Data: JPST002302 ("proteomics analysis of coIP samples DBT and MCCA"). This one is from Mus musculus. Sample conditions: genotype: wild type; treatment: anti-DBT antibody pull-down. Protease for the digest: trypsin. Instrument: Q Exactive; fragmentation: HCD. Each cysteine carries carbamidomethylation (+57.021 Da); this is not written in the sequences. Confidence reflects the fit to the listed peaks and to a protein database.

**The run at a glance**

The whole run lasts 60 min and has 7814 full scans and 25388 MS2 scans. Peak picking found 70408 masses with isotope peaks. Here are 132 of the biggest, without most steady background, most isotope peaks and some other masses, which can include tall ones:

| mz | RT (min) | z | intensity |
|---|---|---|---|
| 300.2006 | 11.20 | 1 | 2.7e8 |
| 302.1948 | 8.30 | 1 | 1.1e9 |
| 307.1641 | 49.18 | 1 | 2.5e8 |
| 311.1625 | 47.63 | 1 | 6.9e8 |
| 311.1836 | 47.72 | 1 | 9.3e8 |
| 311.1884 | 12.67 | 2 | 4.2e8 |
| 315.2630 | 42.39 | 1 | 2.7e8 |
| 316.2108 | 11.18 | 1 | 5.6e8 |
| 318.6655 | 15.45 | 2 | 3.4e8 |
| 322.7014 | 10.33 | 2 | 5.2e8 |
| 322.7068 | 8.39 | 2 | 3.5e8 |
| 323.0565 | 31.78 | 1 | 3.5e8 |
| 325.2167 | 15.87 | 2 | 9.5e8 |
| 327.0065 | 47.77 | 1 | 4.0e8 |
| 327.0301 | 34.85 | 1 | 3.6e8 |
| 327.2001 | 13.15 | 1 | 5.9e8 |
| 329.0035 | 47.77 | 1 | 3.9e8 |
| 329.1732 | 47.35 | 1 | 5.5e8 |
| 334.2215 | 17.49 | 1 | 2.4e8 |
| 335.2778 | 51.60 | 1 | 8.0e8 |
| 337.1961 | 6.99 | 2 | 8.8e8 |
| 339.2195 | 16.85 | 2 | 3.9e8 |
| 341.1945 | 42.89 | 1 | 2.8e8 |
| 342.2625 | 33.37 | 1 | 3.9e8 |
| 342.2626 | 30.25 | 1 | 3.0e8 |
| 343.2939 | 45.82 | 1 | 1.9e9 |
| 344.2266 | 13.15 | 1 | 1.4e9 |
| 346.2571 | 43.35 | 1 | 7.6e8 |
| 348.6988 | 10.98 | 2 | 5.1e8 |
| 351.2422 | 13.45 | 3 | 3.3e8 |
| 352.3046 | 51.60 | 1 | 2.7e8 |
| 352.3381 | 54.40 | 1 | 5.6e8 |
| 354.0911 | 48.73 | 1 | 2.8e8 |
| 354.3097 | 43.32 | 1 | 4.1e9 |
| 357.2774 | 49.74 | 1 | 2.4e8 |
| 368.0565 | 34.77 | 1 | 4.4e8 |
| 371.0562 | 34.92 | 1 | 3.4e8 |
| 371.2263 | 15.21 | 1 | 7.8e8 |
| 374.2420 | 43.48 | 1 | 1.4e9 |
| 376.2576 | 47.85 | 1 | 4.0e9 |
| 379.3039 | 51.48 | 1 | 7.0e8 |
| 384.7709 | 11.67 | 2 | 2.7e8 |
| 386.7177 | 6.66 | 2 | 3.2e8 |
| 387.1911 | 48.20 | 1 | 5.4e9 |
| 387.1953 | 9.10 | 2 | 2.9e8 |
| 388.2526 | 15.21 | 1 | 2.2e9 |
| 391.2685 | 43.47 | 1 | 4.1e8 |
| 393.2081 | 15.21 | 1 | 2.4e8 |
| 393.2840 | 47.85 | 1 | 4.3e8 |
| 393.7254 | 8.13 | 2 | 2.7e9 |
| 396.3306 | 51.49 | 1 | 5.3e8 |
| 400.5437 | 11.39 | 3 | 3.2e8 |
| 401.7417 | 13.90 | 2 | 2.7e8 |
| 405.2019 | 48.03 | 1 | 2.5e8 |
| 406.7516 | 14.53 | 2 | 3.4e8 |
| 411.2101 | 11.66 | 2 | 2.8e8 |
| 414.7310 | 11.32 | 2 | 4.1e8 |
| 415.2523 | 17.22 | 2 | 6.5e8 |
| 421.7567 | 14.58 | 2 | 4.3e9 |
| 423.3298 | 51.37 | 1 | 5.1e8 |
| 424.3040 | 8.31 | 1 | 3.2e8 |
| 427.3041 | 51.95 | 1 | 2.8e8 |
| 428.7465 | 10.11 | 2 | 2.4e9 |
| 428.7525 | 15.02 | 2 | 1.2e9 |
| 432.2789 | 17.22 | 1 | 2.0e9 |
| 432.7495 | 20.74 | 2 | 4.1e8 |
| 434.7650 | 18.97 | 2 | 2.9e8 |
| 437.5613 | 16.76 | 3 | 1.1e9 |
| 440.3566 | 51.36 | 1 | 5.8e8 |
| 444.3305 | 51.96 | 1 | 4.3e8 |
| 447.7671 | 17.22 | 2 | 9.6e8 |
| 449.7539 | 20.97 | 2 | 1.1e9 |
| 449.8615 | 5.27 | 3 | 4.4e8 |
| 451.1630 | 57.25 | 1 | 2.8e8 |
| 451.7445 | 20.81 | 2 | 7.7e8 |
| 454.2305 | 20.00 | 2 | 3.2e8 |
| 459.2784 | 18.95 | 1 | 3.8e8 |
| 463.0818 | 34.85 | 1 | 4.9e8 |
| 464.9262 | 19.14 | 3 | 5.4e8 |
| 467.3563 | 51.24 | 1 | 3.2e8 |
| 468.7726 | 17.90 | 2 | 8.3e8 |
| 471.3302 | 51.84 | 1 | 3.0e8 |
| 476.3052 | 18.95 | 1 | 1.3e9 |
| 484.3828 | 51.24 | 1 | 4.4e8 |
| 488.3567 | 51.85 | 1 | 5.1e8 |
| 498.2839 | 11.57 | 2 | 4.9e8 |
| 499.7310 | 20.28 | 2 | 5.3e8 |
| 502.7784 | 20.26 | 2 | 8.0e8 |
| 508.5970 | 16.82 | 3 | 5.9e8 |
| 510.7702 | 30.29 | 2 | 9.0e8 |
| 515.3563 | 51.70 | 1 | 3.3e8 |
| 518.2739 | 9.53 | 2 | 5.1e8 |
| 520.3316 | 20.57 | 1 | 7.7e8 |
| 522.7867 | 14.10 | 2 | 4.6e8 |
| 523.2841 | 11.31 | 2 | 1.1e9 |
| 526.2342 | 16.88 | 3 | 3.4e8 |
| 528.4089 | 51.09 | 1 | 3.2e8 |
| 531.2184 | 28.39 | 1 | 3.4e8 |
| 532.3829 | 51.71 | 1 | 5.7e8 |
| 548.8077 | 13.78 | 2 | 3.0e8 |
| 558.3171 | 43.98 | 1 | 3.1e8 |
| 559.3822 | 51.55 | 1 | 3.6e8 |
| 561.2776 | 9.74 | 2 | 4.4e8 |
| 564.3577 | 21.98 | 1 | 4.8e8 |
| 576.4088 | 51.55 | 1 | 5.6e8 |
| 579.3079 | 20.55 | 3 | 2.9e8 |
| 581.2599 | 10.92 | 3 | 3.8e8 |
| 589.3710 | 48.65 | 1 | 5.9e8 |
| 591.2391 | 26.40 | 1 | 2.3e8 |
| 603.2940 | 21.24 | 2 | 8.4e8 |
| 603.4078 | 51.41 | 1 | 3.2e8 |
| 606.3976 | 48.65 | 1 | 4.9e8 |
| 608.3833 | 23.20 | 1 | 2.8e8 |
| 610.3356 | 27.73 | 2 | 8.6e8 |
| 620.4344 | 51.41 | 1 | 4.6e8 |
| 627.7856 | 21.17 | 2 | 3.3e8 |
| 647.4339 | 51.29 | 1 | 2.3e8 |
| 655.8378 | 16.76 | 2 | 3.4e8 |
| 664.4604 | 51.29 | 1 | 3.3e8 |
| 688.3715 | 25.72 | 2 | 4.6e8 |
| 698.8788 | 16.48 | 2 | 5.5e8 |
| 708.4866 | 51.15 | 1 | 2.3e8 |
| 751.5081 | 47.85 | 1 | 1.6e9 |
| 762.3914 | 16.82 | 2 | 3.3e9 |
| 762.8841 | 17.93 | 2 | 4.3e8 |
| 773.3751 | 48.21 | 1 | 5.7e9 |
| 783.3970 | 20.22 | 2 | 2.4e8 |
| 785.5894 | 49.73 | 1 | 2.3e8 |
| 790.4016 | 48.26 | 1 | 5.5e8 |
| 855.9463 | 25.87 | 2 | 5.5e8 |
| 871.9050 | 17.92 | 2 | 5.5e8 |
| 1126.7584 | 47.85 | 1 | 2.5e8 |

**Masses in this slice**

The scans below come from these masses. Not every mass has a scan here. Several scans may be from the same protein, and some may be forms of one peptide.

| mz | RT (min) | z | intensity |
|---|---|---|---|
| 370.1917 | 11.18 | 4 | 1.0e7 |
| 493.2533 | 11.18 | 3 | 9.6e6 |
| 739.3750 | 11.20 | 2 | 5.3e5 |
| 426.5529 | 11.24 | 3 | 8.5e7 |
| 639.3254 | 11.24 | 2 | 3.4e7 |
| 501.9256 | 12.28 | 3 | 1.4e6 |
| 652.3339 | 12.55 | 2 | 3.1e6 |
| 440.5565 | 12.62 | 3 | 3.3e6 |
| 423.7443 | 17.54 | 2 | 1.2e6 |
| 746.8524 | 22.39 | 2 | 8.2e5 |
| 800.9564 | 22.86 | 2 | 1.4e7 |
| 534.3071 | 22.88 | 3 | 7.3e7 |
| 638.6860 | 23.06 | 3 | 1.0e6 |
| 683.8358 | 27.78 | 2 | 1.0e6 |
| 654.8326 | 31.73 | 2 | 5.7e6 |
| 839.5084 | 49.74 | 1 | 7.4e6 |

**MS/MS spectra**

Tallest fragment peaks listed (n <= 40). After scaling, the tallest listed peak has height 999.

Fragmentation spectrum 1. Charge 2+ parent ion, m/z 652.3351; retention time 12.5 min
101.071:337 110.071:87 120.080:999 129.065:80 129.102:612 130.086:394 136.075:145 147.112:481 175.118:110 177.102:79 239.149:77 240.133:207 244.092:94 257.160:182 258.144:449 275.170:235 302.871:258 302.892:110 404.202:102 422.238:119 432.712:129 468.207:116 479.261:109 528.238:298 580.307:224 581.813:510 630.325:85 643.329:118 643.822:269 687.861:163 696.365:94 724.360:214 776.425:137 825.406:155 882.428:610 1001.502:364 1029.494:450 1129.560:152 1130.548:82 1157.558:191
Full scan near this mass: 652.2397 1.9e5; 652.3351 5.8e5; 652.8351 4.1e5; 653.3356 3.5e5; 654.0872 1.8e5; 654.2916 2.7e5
Candidates:
  [Delta:H(2)C(2)]-DRTEPVTGFQK, probability 55%
Protein: Lipoamide acyltransferase component of branched-chain alpha-keto acid dehydrogenase complex, mitochondrial (Dbt, P53395), if the peptide is right
Annotation:
- 120.080: imm F
- 129.102: y1-H2O
- 882.428: b8
- 581.813: y10^2
- 147.112: y1
- 1029.494: b9
- 258.144: y2-NH3
- 130.086: y1-NH3
- 1001.502: a9
- 101.071: imm Q
- 528.238: b4
- 643.822: precursor-NH3^2
- 275.170: y2
- 580.307: y5
- 724.360: b6
- 1157.558: b10
- 257.160: y2-H2O
- 825.406: b7
- 1129.560: a10
- 776.425: y7
- 432.712: b8-H2O^2
- 422.238: y3
- 643.329: precursor-H2O^2
- 479.261: y4
- 404.202: b7-H2O^2
- 696.365: a6
- 630.325: internal PVTGFQ

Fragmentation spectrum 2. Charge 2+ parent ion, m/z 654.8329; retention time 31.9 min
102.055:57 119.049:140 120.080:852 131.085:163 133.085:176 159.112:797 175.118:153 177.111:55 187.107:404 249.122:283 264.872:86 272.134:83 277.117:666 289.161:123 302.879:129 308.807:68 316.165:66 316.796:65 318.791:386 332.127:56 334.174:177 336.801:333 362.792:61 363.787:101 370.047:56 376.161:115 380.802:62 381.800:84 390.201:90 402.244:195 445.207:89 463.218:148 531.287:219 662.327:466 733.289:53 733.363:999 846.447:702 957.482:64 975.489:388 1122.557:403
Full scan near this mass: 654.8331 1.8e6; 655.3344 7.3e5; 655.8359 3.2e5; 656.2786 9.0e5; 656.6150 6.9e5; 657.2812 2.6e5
Candidates:
  SVFEIAMELNR, probability 99%
Protein: Lipoamide acyltransferase component of branched-chain alpha-keto acid dehydrogenase complex, mitochondrial (Dbt, P53395)
Annotation:
- 733.363: y6
- 120.080: imm F
- 159.112: a2
- 846.447: y7
- 277.117: internal FE
- 662.327: y5
- 187.107: b2
- 1122.557: y9
- 975.489: y8
- 249.122: internal FE-CO
- 531.287: y4
- 402.244: y3
- 334.174: b3
- 175.118: y1
- 463.218: b4
- 289.161: y2
- 390.201: internal FEI
- 445.207: b4-H2O
- 272.134: y2-NH3
- 316.165: b3-H2O
- 957.482: y8-H2O
- 102.055: imm E
- 332.127: internal AME

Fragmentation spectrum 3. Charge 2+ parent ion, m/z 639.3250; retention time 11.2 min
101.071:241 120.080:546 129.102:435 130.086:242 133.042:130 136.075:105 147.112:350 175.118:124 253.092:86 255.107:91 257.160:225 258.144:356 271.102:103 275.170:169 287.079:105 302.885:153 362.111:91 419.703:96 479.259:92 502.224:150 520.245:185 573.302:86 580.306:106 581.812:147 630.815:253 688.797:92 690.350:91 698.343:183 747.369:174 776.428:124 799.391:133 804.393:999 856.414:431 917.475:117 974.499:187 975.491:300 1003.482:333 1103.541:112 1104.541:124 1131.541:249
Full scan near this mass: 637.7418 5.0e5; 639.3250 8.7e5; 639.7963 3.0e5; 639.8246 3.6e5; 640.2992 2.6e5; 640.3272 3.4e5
Candidates:
  DRTEPVTGFQK, probability 99%
Protein: Lipoamide acyltransferase component of branched-chain alpha-keto acid dehydrogenase complex, mitochondrial (Dbt, P53395)
Annotation:
- 120.080: imm F
- 129.102: y1-H2O
- 856.414: b8
- 258.144: y2-NH3
- 147.112: y1
- 1003.482: b9
- 975.491: a9
- 630.815: precursor-NH3^2
- 1131.541: b10
- 130.086: y1-NH3
- 101.071: imm Q
- 257.160: y2-H2O
- 698.343: b6
- 275.170: y2
- 502.224: b4
- 581.812: y10^2
- 799.391: b7
- 1104.541: a10 isotope
- 776.428: y7
- 1103.541: a10
- 580.306: y5
- 419.703: b8-H2O^2
- 479.259: y4
- 255.107: b2-NH3
- 573.302: y10-NH3^2

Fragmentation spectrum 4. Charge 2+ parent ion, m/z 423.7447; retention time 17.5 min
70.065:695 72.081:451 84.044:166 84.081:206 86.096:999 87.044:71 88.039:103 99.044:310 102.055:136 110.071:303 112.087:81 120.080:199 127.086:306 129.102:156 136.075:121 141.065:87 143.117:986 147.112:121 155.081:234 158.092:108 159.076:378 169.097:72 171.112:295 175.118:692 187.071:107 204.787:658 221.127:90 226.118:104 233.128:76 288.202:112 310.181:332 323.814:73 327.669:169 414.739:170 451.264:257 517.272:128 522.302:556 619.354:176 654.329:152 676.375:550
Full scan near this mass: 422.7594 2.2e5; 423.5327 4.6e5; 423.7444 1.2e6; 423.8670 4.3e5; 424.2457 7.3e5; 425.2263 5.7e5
Candidates:
  GLGPAYLR, probability 99%
Protein: Solute carrier family 25 member 34 (Slc25a34, A2ADF7)
Annotation:
- 86.096: imm L/I
- 143.117: a2
- 70.065: imm P
- 175.118: y1
- 522.302: y4
- 676.375: y6
- 310.181: y5^2
- 127.086: internal GP-CO
- 171.112: b2
- 451.264: y3
- 155.081: internal GP
- 619.354: y5
- 414.739: precursor-H2O^2
- 136.075: imm Y
- 288.202: y2
- 158.092: y1-NH3
- 226.118: internal GPA
- 112.087: imm R-NH3
- 169.097: internal PA

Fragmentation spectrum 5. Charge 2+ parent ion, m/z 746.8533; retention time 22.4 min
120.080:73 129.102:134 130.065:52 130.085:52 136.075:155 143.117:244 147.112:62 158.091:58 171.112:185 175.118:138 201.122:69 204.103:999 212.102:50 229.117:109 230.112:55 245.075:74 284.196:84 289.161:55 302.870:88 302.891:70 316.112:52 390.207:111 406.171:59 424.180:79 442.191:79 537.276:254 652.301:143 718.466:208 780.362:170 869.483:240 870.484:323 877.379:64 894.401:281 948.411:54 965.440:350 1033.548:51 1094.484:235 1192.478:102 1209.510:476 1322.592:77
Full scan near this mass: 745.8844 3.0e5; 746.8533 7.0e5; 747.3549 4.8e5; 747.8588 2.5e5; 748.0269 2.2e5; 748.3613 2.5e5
Candidates:
  GLIDEANQDFTNR, probability 99%
Protein: Fibrinogen alpha chain (Fga, E9PV24)
Annotation:
- 1209.510: y10
- 965.440: y8
- 894.401: y7
- 537.276: y4
- 143.117: a2
- 1094.484: y9
- 171.112: b2
- 780.362: y6
- 652.301: y5
- 175.118: y1
- 390.207: y3
- 229.117: internal ID
- 1192.478: y10-NH3
- 284.196: b3
- 1322.592: y11
- 245.075: internal DE
- 120.080: imm F
- 201.122: internal ID-CO
- 877.379: y7-NH3
- 158.091: y1-NH3
- 289.161: y2
- 948.411: y8-NH3
- 316.112: internal DEA

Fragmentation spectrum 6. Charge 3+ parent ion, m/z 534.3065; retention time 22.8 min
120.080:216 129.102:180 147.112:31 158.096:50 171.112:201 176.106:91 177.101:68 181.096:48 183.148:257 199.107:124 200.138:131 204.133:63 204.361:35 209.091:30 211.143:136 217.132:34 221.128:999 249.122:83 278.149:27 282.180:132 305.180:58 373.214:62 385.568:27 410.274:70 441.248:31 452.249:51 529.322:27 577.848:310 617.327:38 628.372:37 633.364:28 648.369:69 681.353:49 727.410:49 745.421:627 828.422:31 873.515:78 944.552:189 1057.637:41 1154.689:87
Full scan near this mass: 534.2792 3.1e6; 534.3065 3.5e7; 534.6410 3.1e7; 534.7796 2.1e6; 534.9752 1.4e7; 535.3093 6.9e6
Candidates:
  TFPTPIAKPPVFTGK, probability 99%
Protein: Lipoamide acyltransferase component of branched-chain alpha-keto acid dehydrogenase complex, mitochondrial (Dbt, P53395)
Annotation:
- 221.128: a2
- 745.421: y7
- 577.848: y11^2
- 183.148: internal PI-CO
- 120.080: imm F
- 171.112: internal PT-CO
- 944.552: y9
- 129.102: y1-H2O
- 211.143: internal PI
- 282.180: internal PIA
- 200.138: internal AK
- 199.107: internal PT
- 1154.689: y11
- 249.122: b2
- 873.515: y8
- 410.274: internal PIAK
- 648.369: y6
- 204.133: y2
- 373.214: y7^2
- 305.180: y3
- 452.249: y4
- 727.410: y7-H2O
- 181.096: internal PT-H2O
- 1057.637: y10
- 628.372: y12^2
- 441.248: internal PPVF
- 147.112: y1
- 529.322: y10^2

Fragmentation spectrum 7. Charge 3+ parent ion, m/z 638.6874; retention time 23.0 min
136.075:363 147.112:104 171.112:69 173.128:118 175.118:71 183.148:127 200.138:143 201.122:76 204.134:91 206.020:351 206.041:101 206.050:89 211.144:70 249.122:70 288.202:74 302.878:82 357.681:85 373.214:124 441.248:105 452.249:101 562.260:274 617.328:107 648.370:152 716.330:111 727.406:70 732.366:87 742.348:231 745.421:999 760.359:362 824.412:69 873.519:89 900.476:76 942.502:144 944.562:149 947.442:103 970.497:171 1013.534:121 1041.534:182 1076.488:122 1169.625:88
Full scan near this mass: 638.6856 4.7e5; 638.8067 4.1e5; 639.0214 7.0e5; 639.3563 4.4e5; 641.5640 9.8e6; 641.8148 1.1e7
Candidates:
  [Acetyl]-DRTFPTPIAKPPVFTGK, probability 35%
Protein: Lipoamide acyltransferase component of branched-chain alpha-keto acid dehydrogenase complex, mitochondrial (Dbt, P53395), if the peptide is right
Annotation:
- 745.421: y7
- 760.359: b6
- 562.260: b4
- 742.348: b6-H2O
- 1041.534: b9
- 970.497: b8
- 648.370: y6
- 944.562: y9
- 942.502: a8
- 200.138: internal AK
- 183.148: internal PI-CO
- 373.214: y7^2
- 1013.534: a9
- 441.248: internal PPVF
- 147.112: y1
- 452.249: y4
- 204.134: y2
- 873.519: y8
- 1169.625: b10
- 732.366: a6
- 249.122: internal TF
- 727.406: y7-H2O
- 211.144: internal PI

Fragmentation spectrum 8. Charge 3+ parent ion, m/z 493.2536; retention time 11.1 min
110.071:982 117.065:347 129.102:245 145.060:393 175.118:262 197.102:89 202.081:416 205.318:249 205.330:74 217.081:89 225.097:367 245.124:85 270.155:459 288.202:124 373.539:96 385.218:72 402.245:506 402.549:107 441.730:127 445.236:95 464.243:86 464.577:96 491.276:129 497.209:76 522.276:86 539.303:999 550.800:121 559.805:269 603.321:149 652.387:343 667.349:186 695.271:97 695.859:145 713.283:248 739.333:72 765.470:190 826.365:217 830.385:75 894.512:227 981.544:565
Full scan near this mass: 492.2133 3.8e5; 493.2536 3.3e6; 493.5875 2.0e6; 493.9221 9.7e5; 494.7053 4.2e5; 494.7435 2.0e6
Candidates:
  SGGASHSELIHNLR, probability 99%
Protein: Protein-L-isoaspartate(D-aspartate) O-methyltransferase (Pcmt1, P23506)
Annotation:
- 539.303: y4
- 110.071: imm H
- 981.544: y8
- 402.245: y3
- 270.155: y4^2
- 202.081: b3
- 145.060: b2
- 225.097: internal SH
- 117.065: a2
- 652.387: y5
- 559.805: y9^2
- 175.118: y1
- 713.283: b8
- 894.512: y7
- 826.365: b9
- 765.470: y6
- 667.349: y12^2
- 603.321: y10^2
- 695.859: y13^2
- 491.276: y8^2
- 288.202: y2
- 550.800: y9-H2O^2
- 695.271: b8-H2O
- 464.577: y13^3 isotope
- 445.236: y12^3
- 217.081: internal SE
- 197.102: internal SH-CO
- 464.243: y13^3
- 522.276: y4-NH3
- 497.209: b6
- 385.218: y3-NH3

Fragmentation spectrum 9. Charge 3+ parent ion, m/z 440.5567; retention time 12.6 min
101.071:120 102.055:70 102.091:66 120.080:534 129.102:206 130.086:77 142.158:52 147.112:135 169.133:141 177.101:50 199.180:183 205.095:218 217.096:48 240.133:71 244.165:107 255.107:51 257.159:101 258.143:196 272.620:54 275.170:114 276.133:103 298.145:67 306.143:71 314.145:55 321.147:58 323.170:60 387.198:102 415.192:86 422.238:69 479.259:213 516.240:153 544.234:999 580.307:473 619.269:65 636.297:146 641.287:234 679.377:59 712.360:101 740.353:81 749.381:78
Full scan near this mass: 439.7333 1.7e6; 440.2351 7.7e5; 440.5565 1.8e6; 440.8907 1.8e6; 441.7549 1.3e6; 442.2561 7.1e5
Compared with scan 3, this peptide measures about 42.01 Da heavier. Shared peaks include scan 3's y1, y2, y4 and y5. Moved by the same mass: scan 3's b4 to 544.234, b6 to 740.353.
Candidates:
  [Acetyl]-DRTEPVTGFQK, probability 80%
Protein: Lipoamide acyltransferase component of branched-chain alpha-keto acid dehydrogenase complex, mitochondrial (Dbt, P53395), if the peptide is right
Annotation:
- 544.234: b4
- 120.080: imm F
- 580.307: y5
- 641.287: b5
- 205.095: internal GF
- 479.259: y4
- 129.102: y1-H2O
- 258.143: y2-NH3
- 516.240: a4
- 147.112: y1
- 101.071: imm Q
- 275.170: y2
- 276.133: internal FQ
- 387.198: a3
- 257.159: y2-H2O
- 712.360: a6
- 415.192: b3
- 740.353: b6
- 130.086: y1-NH3
- 240.133: y4^2
- 306.143: internal TGF
- 102.055: imm E
- 422.238: y3
- 679.377: y6
- 321.147: b5^2
- 314.145: b2
- 272.620: b4^2
- 177.101: internal GF-CO

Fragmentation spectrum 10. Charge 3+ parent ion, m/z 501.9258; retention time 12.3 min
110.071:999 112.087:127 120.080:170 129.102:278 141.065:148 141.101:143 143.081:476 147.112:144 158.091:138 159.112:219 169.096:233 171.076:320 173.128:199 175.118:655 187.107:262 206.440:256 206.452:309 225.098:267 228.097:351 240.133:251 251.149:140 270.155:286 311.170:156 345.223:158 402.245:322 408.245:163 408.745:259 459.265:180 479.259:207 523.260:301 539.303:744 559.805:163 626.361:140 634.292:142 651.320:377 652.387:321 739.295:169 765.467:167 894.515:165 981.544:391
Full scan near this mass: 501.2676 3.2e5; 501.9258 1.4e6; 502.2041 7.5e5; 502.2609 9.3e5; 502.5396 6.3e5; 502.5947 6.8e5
Compared with scan 8, the neutral mass is about 26.02 Da heavier. The peaks in common include that scan's y3, y4, y4^2, y5, y6, y7, y8 and y9^2. Moved by the same mass: that scan's b2 to 171.076, b3 to 228.097, b8 to 739.295.
Candidates:
  [Delta:H(2)C(2)]-SGGASHSELIHNLR, probability 90%
Protein: Protein-L-isoaspartate(D-aspartate) O-methyltransferase (Pcmt1, P23506)
Annotation:
- 110.071: imm H
- 539.303: y4
- 175.118: y1
- 143.081: a2
- 981.544: y8
- 228.097: b3
- 402.245: y3
- 652.387: y5
- 171.076: b2
- 270.155: y4^2
- 225.098: internal SH
- 739.295: b8
- 765.467: y6
- 894.515: y7
- 559.805: y9^2
- 251.149: internal IH
- 158.091: y1-NH3
- 112.087: imm R-NH3

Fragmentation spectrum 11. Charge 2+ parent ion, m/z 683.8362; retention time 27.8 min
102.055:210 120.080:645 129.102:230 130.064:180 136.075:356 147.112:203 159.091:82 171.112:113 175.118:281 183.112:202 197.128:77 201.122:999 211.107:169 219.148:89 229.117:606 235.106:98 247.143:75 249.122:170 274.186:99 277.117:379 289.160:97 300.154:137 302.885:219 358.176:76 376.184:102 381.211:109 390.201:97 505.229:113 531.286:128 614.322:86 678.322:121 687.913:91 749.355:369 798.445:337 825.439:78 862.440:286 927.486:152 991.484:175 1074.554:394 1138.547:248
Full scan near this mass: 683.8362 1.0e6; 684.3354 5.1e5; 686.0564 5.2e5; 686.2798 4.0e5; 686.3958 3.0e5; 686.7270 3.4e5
Against scan 2, the neutral mass is about 58.01 Da heavier. Shared peaks include scan 2's y1, y2 and y4.
Candidates:
  [Acetyl]-SVFEIAM[Oxidation]ELNR, probability 80%
Protein: Lipoamide acyltransferase component of branched-chain alpha-keto acid dehydrogenase complex, mitochondrial (Dbt, P53395), if the peptide is right
Annotation:
- 201.122: a2
- 120.080: imm F
- 229.117: b2
- 1074.554: y9-CH4SO
- 277.117: internal FE
- 749.355: y6
- 798.445: y7-CH4SO
- 862.440: y7
- 175.118: y1
- 1138.547: y9
- 102.055: a1
- 991.484: y8
- 249.122: internal FE-CO
- 211.107: b2-H2O
- 927.486: y8-CH4SO
- 531.286: y4
- 678.322: y5
- 505.229: b4
- 376.184: b3
- 289.160: y2
- 390.201: internal FEI
- 219.148: internal VF-CO
- 614.322: y5-CH4SO
- 358.176: b3-H2O
- 247.143: internal VF

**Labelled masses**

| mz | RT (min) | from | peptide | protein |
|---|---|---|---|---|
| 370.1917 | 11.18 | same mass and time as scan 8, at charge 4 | SGGASHSELIHNLR | Pcmt1 |
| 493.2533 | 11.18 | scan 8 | SGGASHSELIHNLR | Pcmt1 |
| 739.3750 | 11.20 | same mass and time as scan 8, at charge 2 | SGGASHSELIHNLR | Pcmt1 |
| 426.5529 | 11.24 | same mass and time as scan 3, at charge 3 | DRTEPVTGFQK | Dbt |
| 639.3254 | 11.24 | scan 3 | DRTEPVTGFQK | Dbt |
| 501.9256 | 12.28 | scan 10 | [Delta:H(2)C(2)]-SGGASHSELIHNLR | Pcmt1 |
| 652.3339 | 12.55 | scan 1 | [Delta:H(2)C(2)]-DRTEPVTGFQK (uncertain) | Dbt, if the peptide is right |
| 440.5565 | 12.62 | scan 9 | [Acetyl]-DRTEPVTGFQK (uncertain) | Dbt, if the peptide is right |
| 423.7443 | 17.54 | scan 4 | GLGPAYLR | Slc25a34 |
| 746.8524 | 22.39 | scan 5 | GLIDEANQDFTNR | Fga |
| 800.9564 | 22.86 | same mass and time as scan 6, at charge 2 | TFPTPIAKPPVFTGK | Dbt |
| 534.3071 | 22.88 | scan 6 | TFPTPIAKPPVFTGK | Dbt |
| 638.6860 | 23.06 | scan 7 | [Acetyl]-DRTFPTPIAKPPVFTGK (only a guess) | Dbt, if the peptide is right |
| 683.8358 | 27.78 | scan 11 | [Acetyl]-SVFEIAM[Oxidation]ELNR (uncertain) | Dbt, if the peptide is right |
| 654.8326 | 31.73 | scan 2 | SVFEIAMELNR | Dbt |
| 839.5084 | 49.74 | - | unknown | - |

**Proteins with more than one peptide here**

- Scans 2, 3 and 6: 3 peptides of Lipoamide acyltransferase component of branched-chain alpha-keto acid dehydrogenase complex, mitochondrial (Dbt, P53395). These scans cover residues 236-261 and 366-376 of its 482 residues. Scans 1, 7, 9 and 11 may belong here too.